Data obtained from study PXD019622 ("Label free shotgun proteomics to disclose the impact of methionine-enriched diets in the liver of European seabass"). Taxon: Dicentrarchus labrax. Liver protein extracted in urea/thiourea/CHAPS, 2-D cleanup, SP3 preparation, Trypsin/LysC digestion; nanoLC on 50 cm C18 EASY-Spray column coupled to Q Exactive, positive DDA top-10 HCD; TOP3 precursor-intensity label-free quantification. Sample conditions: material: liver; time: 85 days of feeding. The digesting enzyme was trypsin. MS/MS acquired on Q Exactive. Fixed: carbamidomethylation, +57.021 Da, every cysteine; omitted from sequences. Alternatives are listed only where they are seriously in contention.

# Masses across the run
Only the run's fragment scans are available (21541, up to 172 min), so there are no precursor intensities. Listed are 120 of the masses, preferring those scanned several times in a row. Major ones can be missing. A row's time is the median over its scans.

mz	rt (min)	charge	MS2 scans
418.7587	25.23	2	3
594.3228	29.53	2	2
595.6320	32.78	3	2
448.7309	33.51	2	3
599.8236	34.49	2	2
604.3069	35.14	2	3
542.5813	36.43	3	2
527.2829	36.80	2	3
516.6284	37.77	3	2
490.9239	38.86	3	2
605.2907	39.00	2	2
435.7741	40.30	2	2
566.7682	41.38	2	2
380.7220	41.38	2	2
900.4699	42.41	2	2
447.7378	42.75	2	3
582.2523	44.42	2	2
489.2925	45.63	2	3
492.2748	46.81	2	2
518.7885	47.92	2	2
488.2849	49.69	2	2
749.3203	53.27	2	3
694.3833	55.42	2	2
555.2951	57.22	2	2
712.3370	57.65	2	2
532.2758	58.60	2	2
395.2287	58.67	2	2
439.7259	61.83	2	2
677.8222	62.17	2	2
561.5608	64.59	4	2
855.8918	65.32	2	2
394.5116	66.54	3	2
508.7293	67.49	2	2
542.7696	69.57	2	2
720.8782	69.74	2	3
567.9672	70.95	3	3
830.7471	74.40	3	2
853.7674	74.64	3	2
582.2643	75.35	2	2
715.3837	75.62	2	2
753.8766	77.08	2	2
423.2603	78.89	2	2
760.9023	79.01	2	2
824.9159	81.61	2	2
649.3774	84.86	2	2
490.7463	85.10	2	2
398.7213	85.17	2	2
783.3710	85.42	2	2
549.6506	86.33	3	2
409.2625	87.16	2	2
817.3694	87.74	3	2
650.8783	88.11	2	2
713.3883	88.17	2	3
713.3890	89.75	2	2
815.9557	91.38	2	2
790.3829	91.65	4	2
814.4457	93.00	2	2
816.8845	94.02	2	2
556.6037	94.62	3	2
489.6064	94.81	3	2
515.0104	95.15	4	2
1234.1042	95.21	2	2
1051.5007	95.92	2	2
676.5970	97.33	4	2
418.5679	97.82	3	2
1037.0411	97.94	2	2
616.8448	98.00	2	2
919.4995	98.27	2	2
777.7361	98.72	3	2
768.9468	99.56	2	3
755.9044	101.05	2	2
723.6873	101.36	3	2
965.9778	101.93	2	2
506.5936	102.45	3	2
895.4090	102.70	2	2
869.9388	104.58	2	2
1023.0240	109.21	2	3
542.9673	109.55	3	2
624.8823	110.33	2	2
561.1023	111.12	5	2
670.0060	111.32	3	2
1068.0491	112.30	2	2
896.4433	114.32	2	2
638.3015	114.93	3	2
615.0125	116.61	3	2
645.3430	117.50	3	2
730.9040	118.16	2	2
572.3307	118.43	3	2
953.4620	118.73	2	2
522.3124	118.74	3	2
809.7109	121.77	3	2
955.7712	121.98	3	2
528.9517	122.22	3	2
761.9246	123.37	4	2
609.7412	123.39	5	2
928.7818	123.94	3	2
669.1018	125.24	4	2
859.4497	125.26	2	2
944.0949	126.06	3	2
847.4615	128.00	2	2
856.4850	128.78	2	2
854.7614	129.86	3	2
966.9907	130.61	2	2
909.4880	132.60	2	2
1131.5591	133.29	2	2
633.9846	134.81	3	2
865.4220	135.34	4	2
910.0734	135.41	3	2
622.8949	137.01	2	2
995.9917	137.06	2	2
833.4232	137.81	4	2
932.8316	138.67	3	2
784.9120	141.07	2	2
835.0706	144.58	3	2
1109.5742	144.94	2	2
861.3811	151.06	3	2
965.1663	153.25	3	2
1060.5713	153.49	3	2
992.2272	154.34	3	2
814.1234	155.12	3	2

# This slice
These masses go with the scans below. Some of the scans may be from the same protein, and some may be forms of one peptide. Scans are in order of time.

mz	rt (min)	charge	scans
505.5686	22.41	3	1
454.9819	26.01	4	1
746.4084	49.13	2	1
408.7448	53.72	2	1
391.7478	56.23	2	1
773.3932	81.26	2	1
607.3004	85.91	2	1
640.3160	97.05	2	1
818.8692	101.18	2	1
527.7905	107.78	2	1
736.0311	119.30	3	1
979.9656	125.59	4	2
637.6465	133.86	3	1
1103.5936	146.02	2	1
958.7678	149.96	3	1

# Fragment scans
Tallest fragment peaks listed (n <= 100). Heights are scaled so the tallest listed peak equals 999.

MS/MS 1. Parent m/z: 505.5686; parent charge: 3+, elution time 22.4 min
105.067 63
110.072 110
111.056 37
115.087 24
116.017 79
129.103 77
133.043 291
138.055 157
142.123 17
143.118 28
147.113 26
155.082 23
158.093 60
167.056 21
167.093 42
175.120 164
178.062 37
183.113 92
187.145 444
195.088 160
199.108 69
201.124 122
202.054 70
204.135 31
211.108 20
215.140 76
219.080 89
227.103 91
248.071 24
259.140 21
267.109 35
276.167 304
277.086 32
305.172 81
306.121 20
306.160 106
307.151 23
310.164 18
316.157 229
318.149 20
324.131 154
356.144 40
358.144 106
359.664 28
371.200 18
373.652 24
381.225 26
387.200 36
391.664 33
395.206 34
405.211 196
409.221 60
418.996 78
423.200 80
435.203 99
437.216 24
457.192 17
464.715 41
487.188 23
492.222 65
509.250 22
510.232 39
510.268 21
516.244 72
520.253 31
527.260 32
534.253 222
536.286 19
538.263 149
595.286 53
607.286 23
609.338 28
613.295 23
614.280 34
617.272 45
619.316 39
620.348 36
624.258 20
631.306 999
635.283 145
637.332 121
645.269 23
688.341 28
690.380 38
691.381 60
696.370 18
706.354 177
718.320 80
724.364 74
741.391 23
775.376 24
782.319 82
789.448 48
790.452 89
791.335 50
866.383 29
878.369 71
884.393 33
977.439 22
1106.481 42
Hits:
* TIGHEVSCPEETR (confidence 99%)
Protein: Phosphomannomutase (pmm2, A0A8P4K2Y2)
Fragment ions:
Imm-H: 110.07
Imm-C(cam): 133.04
y1-NH3+: 158.09
int(GH-CO): 167.09
y1+: 175.12
a2+: 187.15
int(GH): 195.09
int(PE-CO): 199.11
b2+: 215.14
int(PE): 227.10
int(SC): 248.07
y2-NH3+: 259.14
int(HE): 267.11
y2+: 276.17
int(GHE-H2O): 306.12
y5-H2O++: 307.15
b6-H2O++: 310.16
y5++: 316.16
int(GHE): 324.13
int(PEE): 356.14
a4+: 381.23
y3-H2O+: 387.20
y3+: 405.21
b4+: 409.22
int(GHEV): 423.20
int(IGHE): 437.22
int(PEET): 457.19
a5+: 510.27
y4-H2O+: 516.24
b5-H2O+: 520.25
y4+: 534.25
b5+: 538.26
a6+: 609.34
y5-H2O+: 613.30
y5-NH3+: 614.28
b6-H2O+: 619.32
y5+: 631.31
b6+: 637.33
a7+: 696.37
b7-H2O+: 706.35
b7+: 724.36
y6+: 791.34
b8-H2O+: 866.38
y7+: 878.37
b8+: 884.39
y8+: 977.44
y9+: 1106.48

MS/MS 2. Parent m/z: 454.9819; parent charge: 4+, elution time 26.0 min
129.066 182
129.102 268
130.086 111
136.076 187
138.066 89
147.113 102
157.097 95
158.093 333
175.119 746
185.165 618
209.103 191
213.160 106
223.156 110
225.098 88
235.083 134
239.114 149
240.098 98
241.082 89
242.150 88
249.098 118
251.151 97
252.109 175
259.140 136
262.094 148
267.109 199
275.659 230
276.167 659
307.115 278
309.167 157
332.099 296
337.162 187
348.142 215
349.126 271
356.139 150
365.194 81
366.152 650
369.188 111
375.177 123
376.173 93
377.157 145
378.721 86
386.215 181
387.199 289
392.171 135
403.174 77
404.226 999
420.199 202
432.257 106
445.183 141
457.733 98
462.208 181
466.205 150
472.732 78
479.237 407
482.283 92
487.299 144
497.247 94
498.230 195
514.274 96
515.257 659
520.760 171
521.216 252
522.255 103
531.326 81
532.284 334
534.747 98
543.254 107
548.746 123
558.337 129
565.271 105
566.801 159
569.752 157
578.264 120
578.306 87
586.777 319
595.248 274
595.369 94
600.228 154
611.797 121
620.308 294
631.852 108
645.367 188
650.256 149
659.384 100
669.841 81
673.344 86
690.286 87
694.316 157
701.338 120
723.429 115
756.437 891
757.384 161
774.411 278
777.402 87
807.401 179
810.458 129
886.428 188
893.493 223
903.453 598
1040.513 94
Hits:
* NNHLVGAAHEELQQTR (confidence 98%)
Protein: Lamin A/C (LOC127367327, A0A8C4EMZ1)
Fragment ions:
int(GA): 129.07
int(VG-CO): 129.10
int(VG): 157.10
y1-NH3+: 158.09
y1+: 175.12
int(LV-CO): 185.17
int(AH): 209.10
int(LV): 213.16
int(HL-CO): 223.16
int(HE-CO): 239.11
int(LQ): 242.15
int(HE-H2O): 249.10
int(HL): 251.15
int(NH): 252.11
y2-NH3+: 259.14
int(HE): 267.11
y2+: 276.17
int(GAAH): 337.16
b3-H2O+: 348.14
b3-NH3+: 349.13
int(NHL): 365.19
b3+: 366.15
y3-H2O+: 386.22
y3-NH3+: 387.20
y3+: 404.23
b9++: 457.73
b4-NH3+: 462.21
b4+: 479.24
y4-H2O+: 514.27
y4-NH3+: 515.26
y8++: 520.76
b10++: 522.26
y4+: 532.28
b11-NH3++: 578.26
b5+: 578.31
b11++: 586.78
y11-NH3++: 611.80
y11++: 620.31
y5+: 645.37
y12++: 669.84
y6-NH3+: 757.38
y6+: 774.41
b8+: 777.40
y7-NH3+: 886.43
y7+: 903.45
y8+: 1040.51

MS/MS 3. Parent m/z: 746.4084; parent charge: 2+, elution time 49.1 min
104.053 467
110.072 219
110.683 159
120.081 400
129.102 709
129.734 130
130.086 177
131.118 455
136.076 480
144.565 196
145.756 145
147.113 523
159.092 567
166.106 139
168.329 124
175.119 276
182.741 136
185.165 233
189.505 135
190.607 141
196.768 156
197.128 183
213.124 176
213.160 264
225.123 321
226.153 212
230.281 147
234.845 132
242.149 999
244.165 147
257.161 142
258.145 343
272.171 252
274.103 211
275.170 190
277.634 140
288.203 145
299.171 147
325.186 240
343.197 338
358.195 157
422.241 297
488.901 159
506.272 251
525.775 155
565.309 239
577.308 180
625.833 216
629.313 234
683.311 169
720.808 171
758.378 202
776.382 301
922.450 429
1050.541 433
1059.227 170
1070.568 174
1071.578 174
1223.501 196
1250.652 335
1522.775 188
Hits:
* LQTVKEELEFQK (confidence 99%)
Protein: Lamin A/C (LOC127367327, A0A8C4EMZ1)
Fragment ions:
Imm-F: 120.08
y1-H2O+: 129.10
y1-NH3+: 130.09
y1+: 147.11
b2-NH3+: 225.12
b2+: 242.15
y2-H2O+: 257.16
y2-NH3+: 258.15
y2+: 275.17
b3-H2O+: 325.19
b3+: 343.20
y3+: 422.24
y8++: 525.78
y10++: 625.83
y6-NH3+: 776.38
y7+: 922.45
y8+: 1050.54
b9+: 1070.57
b9+ 13C: 1071.58
y10+: 1250.65

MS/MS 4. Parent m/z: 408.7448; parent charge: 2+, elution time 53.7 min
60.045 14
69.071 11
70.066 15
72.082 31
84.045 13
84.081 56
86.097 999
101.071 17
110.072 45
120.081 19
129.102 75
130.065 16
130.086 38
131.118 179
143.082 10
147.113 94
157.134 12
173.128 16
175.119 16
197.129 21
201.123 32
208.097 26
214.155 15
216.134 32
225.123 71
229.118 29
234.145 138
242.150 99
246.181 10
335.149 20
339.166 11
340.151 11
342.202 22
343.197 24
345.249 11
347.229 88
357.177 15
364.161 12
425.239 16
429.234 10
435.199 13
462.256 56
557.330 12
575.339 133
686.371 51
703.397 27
Hits:
* LQLDLSK (confidence 99%)
Protein: Lamin A/C (LOC127367327, A0A8C4EMZ1)
Fragment ions:
Imm-S: 60.05
Imm-Q-NH3: 84.05
Imm-K-NH3: 84.08
Imm-L/I: 86.10
Imm-Q: 101.07
y1-H2O+: 129.10
y1-NH3+: 130.09
y1+: 147.11
int(LS-CO): 173.13
int(LS): 201.12
a2+: 214.16
y2-H2O+: 216.13
b2-NH3+: 225.12
int(LD): 229.12
y2+: 234.15
b2+: 242.15
int(LDL): 342.20
y6-H2O++: 343.20
y3+: 347.23
int(QLD): 357.18
int(LDLS): 429.23
y4+: 462.26
y5-H2O+: 557.33
y5+: 575.34
y6-NH3+: 686.37
y6+: 703.40

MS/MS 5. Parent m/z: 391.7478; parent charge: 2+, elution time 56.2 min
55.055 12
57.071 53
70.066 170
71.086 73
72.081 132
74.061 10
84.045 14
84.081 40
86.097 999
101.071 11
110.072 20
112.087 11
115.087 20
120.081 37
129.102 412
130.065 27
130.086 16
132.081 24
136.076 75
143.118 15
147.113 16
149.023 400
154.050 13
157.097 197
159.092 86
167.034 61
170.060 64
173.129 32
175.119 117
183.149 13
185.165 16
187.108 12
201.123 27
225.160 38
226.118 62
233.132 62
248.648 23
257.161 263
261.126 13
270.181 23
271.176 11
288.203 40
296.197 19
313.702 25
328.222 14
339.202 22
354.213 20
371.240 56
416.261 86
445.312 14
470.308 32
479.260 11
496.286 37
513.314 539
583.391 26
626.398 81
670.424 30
Hits:
* GVLPQLR (confidence 95%)
Protein: Cpne1 protein (CPNE1, E6ZGF6)
Fragment ions:
Imm-P: 70.07
Imm-V: 72.08
Imm-Q-NH3: 84.05
Imm-L/I: 86.10
Imm-Q: 101.07
Imm-R-NH3: 112.09
a2+: 129.10
b2+: 157.10
y1+: 175.12
int(PQ): 226.12
y4-NH3++: 248.65
y4++: 257.16
b3+: 270.18
y2-NH3+: 271.18
y2+: 288.20
y5++: 313.70
int(LPQ): 339.20
y3+: 416.26
y4-NH3+: 496.29
y4+: 513.31
y5+: 626.40
Looks chimeric with: LSIVPVR (2+, m/z 392.26): b2+ 201.12, y3+ 371.24, y4+ 470.31, y5+ 583.39, y6+ 670.42

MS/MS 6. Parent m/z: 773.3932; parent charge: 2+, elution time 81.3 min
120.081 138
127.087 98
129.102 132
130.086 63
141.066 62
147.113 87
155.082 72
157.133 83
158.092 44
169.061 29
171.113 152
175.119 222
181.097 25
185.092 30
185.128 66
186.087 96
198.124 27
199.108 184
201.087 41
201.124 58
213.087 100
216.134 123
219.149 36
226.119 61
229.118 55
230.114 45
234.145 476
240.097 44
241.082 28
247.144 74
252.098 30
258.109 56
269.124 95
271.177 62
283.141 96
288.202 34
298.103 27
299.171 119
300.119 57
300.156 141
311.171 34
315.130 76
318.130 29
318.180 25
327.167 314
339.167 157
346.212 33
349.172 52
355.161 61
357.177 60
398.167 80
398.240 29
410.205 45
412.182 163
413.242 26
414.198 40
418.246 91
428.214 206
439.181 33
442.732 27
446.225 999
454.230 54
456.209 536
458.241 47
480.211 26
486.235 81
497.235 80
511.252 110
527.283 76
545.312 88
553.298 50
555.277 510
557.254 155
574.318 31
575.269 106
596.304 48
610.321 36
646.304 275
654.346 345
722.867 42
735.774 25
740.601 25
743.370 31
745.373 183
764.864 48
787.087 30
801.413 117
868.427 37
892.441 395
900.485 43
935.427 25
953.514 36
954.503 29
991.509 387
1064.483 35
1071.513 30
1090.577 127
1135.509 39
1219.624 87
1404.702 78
Hits: no peptide assigned

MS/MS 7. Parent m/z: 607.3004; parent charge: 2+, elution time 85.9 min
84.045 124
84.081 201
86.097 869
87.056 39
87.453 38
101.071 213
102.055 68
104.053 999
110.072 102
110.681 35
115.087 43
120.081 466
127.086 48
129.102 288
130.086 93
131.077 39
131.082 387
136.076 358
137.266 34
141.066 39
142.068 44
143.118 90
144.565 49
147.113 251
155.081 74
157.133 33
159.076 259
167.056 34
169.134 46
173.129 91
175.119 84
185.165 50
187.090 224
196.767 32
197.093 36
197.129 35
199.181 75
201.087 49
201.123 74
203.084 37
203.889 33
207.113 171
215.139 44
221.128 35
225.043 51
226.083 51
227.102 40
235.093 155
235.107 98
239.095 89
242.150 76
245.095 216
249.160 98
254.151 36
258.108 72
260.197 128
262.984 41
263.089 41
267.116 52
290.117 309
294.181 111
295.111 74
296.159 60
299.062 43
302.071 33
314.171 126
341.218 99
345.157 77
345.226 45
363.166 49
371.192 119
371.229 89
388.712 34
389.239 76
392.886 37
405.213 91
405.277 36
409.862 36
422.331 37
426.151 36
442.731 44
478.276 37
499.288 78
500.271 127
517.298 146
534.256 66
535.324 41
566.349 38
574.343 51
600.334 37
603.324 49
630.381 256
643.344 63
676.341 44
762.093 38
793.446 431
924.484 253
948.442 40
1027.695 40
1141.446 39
Hits:
* SAMMYIQELK (confidence 99%)
Protein: Diaphanous related formin 1 (A0A8C4I047)
Fragment ions:
Imm-E-H2O: 84.05
Imm-K-NH3: 84.08
Imm-L/I: 86.10
Imm-Q: 101.07
Imm-E: 102.06
Imm-M: 104.05
y1-H2O+: 129.10
y1-NH3+: 130.09
a2+: 131.08
Imm-Y: 136.08
b2-H2O+: 141.07
y1+: 147.11
b2+: 159.08
int(AM): 203.08
int(MM-CO): 235.09
int(IQ): 242.15
int(QE): 258.11
y2+: 260.20
int(MM): 263.09
int(MY-CO): 267.12
b3+: 290.12
int(MY): 295.11
int(IQE): 371.19
y3-H2O+: 371.23
y6-NH3++: 388.71
y3+: 389.24
int(YIQ): 405.21
int(MMY): 426.15
y4-H2O+: 499.29
y4-NH3+: 500.27
y4+: 517.30
int(YIQE): 534.26
y5+: 630.38
y6+: 793.45
y7+: 924.48

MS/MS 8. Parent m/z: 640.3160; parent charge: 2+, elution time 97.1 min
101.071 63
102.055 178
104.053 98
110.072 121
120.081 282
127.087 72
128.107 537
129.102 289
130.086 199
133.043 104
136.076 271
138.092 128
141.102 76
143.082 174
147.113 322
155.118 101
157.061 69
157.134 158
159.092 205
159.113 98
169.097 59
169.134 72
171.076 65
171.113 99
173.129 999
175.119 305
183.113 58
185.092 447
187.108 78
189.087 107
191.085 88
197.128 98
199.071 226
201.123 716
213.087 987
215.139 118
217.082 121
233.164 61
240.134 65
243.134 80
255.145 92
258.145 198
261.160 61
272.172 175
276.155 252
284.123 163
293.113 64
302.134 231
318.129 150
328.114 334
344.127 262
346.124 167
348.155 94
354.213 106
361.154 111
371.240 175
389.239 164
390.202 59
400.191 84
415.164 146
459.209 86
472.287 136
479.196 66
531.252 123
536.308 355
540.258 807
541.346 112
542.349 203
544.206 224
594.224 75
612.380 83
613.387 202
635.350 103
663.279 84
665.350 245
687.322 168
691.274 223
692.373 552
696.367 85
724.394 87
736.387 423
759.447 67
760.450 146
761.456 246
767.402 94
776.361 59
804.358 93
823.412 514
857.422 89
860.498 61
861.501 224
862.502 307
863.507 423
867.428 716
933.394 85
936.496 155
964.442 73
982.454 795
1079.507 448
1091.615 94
Hits:
* VTPDMAEFLEK (confidence 99%)
Protein: Phosphomannomutase (pmm2, A0A8P4K2Y2)
Fragment ions:
Imm-E: 102.06
Imm-M: 104.05
Imm-F: 120.08
y1-H2O+: 129.10
y1-NH3+: 130.09
y1+: 147.11
a2+: 173.13
b2-H2O+: 183.11
b2+: 201.12
y2-H2O+: 258.15
y2+: 276.16
int(PDM): 344.13
int(AEF): 348.16
y3+: 389.24
int(EFL): 390.20
int(PDMA): 415.16
int(MAEF): 479.20
y9-H2O++: 531.25
y4+: 536.31
y9++: 540.26
int(PDMAE): 544.21
y5+: 665.35
int(PDMAEF): 691.27
y6+: 736.39
y7+: 867.43
y8-H2O+: 964.44
y8+: 982.45
y9+: 1079.51

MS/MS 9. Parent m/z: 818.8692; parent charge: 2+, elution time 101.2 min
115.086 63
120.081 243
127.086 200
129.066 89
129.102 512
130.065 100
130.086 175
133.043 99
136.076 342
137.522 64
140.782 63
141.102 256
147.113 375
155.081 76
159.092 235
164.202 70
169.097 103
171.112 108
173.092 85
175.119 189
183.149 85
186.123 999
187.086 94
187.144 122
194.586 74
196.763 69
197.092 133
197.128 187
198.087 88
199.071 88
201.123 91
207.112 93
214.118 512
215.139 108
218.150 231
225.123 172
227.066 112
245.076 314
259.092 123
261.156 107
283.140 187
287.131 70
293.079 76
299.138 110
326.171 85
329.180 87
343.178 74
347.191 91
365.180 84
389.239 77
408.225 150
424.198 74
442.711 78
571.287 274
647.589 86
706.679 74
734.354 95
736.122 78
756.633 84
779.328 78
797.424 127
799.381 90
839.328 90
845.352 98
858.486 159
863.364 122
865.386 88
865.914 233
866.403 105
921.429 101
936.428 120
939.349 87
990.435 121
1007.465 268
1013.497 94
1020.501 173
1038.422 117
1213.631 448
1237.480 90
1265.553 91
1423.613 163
Hits:
* NVSAEEAAMYYFNK (confidence 99%)
Protein: peptidyl-tRNA hydrolase (A0A8P4KPI3)
Fragment ions:
Imm-F: 120.08
y1-H2O+: 129.10
y1-NH3+: 130.09
Imm-Y: 136.08
y1+: 147.11
a2+: 186.12
b2-NH3+: 197.09
b2+: 214.12
y2+: 261.16
b3-H2O+: 283.14
y3+: 408.23
y4+: 571.29
y5+: 734.35
y6+: 865.39
y7+: 936.43
y8-NH3+: 990.44
y8+: 1007.47
y10+: 1265.55
y12+: 1423.61

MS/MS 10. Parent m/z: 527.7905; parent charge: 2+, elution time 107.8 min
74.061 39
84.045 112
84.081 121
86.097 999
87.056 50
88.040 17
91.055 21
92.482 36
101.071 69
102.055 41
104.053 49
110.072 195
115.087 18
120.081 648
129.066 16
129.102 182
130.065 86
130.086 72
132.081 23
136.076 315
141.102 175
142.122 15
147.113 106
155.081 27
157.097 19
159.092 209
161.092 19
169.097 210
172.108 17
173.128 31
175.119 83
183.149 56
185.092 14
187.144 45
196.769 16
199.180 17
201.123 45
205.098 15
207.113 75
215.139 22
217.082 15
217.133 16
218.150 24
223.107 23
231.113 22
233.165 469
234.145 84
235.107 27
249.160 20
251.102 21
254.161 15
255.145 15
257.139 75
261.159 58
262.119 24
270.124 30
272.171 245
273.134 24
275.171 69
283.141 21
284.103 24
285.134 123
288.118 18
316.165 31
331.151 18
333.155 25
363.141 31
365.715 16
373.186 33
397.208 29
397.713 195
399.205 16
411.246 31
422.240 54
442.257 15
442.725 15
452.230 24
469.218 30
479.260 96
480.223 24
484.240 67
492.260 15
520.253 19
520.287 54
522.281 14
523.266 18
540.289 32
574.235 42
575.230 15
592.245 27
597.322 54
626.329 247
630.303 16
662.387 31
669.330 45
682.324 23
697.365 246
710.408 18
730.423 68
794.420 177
Hits:
* LFPAFGFGAK (confidence 99%)
Protein: Cpne1 protein (CPNE1, E6ZGF6)
Fragment ions:
Imm-K-NH3: 84.08
Imm-L/I: 86.10
int(GA-CO): 101.07
Imm-F: 120.08
int(GA): 129.07
y1-H2O+: 129.10
y1-NH3+: 130.09
int(PA-CO): 141.10
y1+: 147.11
int(PA): 169.10
y2-NH3+: 201.12
int(FG): 205.10
y2+: 218.15
a2+: 233.17
b2+: 261.16
int(GFG): 262.12
y3+: 275.17
int(FPA): 316.17
int(GFGA): 333.16
int(PAFG): 373.19
y8++: 397.71
y4+: 422.24
y5+: 479.26
int(PAFGF): 520.25
y6+: 626.33
y7+: 697.37
y8+: 794.42

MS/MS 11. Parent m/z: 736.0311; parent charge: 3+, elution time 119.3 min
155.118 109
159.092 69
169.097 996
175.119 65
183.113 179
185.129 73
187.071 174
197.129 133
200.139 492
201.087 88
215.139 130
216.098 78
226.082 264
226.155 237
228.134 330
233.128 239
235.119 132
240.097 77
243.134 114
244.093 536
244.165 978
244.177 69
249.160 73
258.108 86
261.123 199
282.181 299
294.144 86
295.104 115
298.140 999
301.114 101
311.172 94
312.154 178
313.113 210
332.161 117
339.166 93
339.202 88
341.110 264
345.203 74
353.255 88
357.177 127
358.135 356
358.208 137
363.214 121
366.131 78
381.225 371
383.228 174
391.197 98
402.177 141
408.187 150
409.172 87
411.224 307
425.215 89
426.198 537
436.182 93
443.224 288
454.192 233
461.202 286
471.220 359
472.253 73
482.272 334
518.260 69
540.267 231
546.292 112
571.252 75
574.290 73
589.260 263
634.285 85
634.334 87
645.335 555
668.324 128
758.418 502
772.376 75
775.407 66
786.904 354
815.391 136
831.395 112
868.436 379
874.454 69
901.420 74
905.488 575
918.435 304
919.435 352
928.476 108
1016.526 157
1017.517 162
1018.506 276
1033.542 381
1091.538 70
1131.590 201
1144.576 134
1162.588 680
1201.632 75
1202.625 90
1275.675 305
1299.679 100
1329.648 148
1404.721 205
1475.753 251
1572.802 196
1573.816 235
Hits:
* GGENIYPAEIEQFLYTHPK (confidence 99%)
Protein: Medium-chain acyl-CoA ligase ACSF2, mitochondrial (LOC127356503, A0A8C4HW17)
Fragment ions:
int(PA): 169.10
int(GE): 187.07
int(NI-CO): 200.14
int(AE): 201.09
int(EI-CO): 215.14
a3+: 216.10
b3-H2O+: 226.08
y2-H2O+: 226.16
int(NI): 228.13
y4-NH3++: 233.13
int(HP): 235.12
int(EQ-H2O): 240.10
int(EI): 243.13
b3+: 244.09
y2+: 244.17
int(EQ): 258.11
int(YP): 261.12
int(PAE): 298.14
int(GEN): 301.11
int(YPA): 332.16
int(ENI-H2O): 339.17
b4-NH3+: 341.11
int(ENI): 357.18
b4+: 358.14
y3-H2O+: 363.21
y3+: 381.23
int(NIY): 391.20
int(YTH): 402.18
int(PAEI): 411.22
a5+: 443.22
b5-NH3+: 454.19
int(YPAE): 461.20
b5+: 471.22
y4+: 482.27
int(IEQF): 518.26
int(PAEIE): 540.27
b6+: 634.29
y5+: 645.34
int(PAEIEQ): 668.32
y6+: 758.42
y13++: 786.90
y14++: 868.44
y7+: 905.49
y8-NH3+: 1016.53
y8+: 1033.54
y9-H2O+: 1144.58
y9+: 1162.59
y10+: 1275.68
y11+: 1404.72
y12+: 1475.75
y13+: 1572.80
y13+ 13C: 1573.82
Looks chimeric with: GIPALVSMLDNPNK (2+, m/z 734.90): b4+ 339.20, y3+ 358.21, y4+ 472.25, y8+ 918.44

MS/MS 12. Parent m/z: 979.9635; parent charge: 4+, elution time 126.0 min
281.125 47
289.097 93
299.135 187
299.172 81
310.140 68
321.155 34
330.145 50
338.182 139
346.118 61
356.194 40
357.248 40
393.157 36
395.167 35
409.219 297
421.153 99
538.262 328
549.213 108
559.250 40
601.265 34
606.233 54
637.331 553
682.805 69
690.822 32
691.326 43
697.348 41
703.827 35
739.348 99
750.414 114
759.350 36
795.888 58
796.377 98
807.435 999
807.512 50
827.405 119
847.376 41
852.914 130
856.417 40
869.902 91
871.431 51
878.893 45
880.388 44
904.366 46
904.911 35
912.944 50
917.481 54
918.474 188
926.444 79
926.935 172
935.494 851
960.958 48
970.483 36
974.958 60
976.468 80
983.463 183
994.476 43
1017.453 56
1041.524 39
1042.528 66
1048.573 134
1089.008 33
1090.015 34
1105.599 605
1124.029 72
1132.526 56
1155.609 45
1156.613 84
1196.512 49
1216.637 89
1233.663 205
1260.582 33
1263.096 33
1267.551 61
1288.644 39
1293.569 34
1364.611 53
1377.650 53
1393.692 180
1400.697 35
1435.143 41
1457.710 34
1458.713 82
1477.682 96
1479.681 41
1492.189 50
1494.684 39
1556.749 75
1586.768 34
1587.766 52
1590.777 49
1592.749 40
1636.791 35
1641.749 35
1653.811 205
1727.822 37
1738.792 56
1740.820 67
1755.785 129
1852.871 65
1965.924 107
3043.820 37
Hits:
* LPPDYQAAHHEFALNFNPNSPYCQGIQGIVEAYR (confidence 99%)
Protein: Cpne1 protein (CPNE1, E6ZGF6)
Fragment ions:
int(PNS-H2O): 281.13
int(CQ): 289.10
int(PNS): 299.14
int(ALN): 299.17
int(PPD): 310.14
y2-NH3+: 321.16
y2+: 338.18
int(CQG): 346.12
int(GIQG): 356.19
y3+: 409.22
int(PYC): 421.15
y4+: 538.26
int(PYCQ): 549.21
int(PNSPY): 559.25
int(PPDYQ): 601.27
int(PYCQG): 606.23
y5+: 637.33
y12++: 697.35
b12++: 703.83
b13++: 739.35
y6+: 750.41
b14++: 795.89
y7+: 807.44
y14++: 827.41
b15++: 852.91
b8+: 856.42
y8-H2O+: 917.48
y8-NH3+: 918.47
b16++: 926.44
y8+: 935.49
b17-NH3++: 974.96
y17++: 976.47
b17++: 983.46
y9+: 1048.57
b19++: 1089.01
y10+: 1105.60
b20++: 1132.53
y11-NH3+: 1216.64
y11+: 1233.66
y12+: 1393.69
b25++: 1435.14
b13+: 1477.68
y13+: 1556.75
b14+: 1590.78
y14-NH3+: 1636.79
y14+: 1653.81
b17+: 1965.92

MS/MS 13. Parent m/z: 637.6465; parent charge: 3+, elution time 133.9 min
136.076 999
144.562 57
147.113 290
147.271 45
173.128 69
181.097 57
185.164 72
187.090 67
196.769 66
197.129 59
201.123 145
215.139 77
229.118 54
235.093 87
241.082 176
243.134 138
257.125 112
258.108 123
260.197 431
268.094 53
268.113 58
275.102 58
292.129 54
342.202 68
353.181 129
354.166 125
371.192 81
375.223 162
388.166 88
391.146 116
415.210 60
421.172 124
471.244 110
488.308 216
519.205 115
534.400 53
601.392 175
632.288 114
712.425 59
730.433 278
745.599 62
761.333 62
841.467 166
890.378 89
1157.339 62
Hits:
* MMQQLEEYQELLDIK (confidence 99%)
Protein: Lamin A/C (LOC127367327, A0A8C4EMZ1)
Fragment ions:
Imm-Y: 136.08
y1+: 147.11
int(LD-CO): 201.12
int(LE-CO): 215.14
int(LD): 229.12
a2+: 235.09
int(LE): 243.13
int(QQ): 257.13
int(QE): 258.11
y2+: 260.20
int(YQ): 292.13
int(LLD): 342.20
int(QLE-H2O): 353.18
int(QLE): 371.19
y3+: 375.22
int(MQQ): 388.17
b3+: 391.15
int(EYQ): 421.17
int(ELLD): 471.24
y4+: 488.31
b4+: 519.21
y5+: 601.39
b5+: 632.29
y6-H2O+: 712.43
y6+: 730.43
b6+: 761.33
y7-NH3+: 841.47
b7+: 890.38

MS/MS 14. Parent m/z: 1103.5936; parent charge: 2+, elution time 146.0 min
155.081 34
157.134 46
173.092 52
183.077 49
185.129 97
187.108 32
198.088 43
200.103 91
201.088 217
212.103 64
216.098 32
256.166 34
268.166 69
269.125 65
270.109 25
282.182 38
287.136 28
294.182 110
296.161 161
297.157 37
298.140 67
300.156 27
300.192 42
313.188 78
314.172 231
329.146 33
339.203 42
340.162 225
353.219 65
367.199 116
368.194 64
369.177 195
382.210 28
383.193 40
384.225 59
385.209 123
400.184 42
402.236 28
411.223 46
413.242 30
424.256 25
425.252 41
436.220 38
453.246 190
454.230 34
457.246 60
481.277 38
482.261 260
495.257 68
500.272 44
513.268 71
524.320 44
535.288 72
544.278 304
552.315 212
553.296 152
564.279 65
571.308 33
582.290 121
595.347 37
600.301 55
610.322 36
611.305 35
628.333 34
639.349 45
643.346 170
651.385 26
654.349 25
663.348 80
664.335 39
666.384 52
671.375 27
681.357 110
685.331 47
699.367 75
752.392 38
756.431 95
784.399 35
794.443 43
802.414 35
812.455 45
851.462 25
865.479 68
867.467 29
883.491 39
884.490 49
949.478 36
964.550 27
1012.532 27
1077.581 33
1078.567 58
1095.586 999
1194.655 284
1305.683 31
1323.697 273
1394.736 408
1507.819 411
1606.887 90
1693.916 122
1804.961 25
Hits:
* EALAQSVLAEVPNQLVSYFK (confidence 99%)
Protein: Cpne1 protein (CPNE1, E6ZGF6)
Fragment ions:
int(AL-CO): 157.13
a2+: 173.09
b2-H2O+: 183.08
int(AL): 185.13
int(SV): 187.11
int(QS-H2O): 198.09
int(AQ): 200.10
b2+: 201.09
int(PN): 212.10
int(QS): 216.10
int(ALA): 256.17
int(AQS-H2O): 269.13
int(SVL-H2O): 282.18
int(AQS): 287.14
y2+: 294.18
b3-H2O+: 296.16
int(AEV): 300.16
int(SVL): 300.19
int(LAQ): 313.19
b3+: 314.17
int(PNQ): 340.16
b4-H2O+: 367.20
int(ALAQ): 384.23
b4+: 385.21
int(VLAE): 413.24
int(PNQL): 453.25
y3+: 457.25
b5-H2O+: 495.26
b5+: 513.27
y4+: 544.28
int(PNQLV): 552.32
b6-H2O+: 582.29
b6+: 600.30
int(PNQLVS): 639.35
y5+: 643.35
a7+: 671.38
b7-H2O+: 681.36
b7+: 699.37
y6+: 756.43
b8-H2O+: 794.44
b8+: 812.46
b9-H2O+: 865.48
y7-NH3+: 867.47
b9+: 883.49
y7+: 884.49
b10+: 1012.53
y9-H2O+: 1077.58
y9-NH3+: 1078.57
y9+: 1095.59
y10+: 1194.66
b13-NH3+: 1305.68
y11+: 1323.70
y12+: 1394.74
y13+: 1507.82
y14+: 1606.89
y15+: 1693.92
y16-NH3+: 1804.96

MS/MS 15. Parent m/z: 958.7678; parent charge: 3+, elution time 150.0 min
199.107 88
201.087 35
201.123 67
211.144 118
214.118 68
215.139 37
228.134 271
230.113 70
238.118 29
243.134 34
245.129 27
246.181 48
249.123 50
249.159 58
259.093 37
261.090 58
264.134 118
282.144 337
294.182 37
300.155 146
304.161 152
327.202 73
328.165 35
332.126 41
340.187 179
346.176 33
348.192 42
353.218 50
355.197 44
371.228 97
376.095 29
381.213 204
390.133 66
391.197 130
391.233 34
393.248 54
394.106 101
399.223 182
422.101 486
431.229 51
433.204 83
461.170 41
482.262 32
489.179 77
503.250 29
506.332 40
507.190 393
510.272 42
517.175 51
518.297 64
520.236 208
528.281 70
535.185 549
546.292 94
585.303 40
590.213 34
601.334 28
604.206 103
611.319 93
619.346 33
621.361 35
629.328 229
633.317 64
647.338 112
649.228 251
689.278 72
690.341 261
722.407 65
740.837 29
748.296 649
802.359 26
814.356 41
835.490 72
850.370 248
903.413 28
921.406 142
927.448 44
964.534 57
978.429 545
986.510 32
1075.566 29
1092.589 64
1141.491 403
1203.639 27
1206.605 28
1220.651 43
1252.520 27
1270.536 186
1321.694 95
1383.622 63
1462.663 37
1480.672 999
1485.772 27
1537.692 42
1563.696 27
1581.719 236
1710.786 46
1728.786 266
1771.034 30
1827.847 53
Hits: unassigned

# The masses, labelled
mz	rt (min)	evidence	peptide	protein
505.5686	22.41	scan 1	TIGHEVSCPEETR	pmm2
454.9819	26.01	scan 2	NNHLVGAAHEELQQTR	Lamin A/C (A0A8C4EMZ1)
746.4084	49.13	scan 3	LQTVKEELEFQK	Lamin A/C (A0A8C4EMZ1)
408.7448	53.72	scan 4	LQLDLSK	Lamin A/C (A0A8C4EMZ1)
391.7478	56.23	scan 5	GVLPQLR	CPNE1
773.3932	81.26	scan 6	unknown	-
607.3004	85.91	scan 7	SAMMYIQELK	Diaphanous related formin 1 (A0A8C4I047)
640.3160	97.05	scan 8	VTPDMAEFLEK	pmm2
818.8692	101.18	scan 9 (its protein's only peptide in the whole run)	NVSAEEAAMYYFNK	peptidyl-tRNA hydrolase (A0A8P4KPI3) (rests on one peptide)
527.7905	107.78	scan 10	LFPAFGFGAK	CPNE1
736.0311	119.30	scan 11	GGENIYPAEIEQFLYTHPK	Medium-chain acyl-CoA ligase ACSF2, mitochondrial (A0A8C4HW17)
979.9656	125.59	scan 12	LPPDYQAAHHEFALNFNPNSPYCQGIQGIVEAYR	CPNE1
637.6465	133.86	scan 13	MMQQLEEYQELLDIK	Lamin A/C (A0A8C4EMZ1)
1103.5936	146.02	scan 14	EALAQSVLAEVPNQLVSYFK	CPNE1
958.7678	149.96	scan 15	unknown	-

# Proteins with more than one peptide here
- Scans 1 and 8: 2 peptides of Phosphomannomutase (pmm2, A0A8P4K2Y2). These scans cover residues 27-37 and 229-241 of its 250 residues.
- Scans 2, 3, 4 and 13: 4 peptides of Lamin A/C (LOC127367327, A0A8C4EMZ1). These scans cover residues 98-104, 193-204, 277-292 and 348-362 of its 654 residues.
- Scans 5, 10, 12 and 14: 4 peptides of Cpne1 protein (CPNE1, E6ZGF6). These scans cover residues 212-262 and 373-392 of its 407 residues.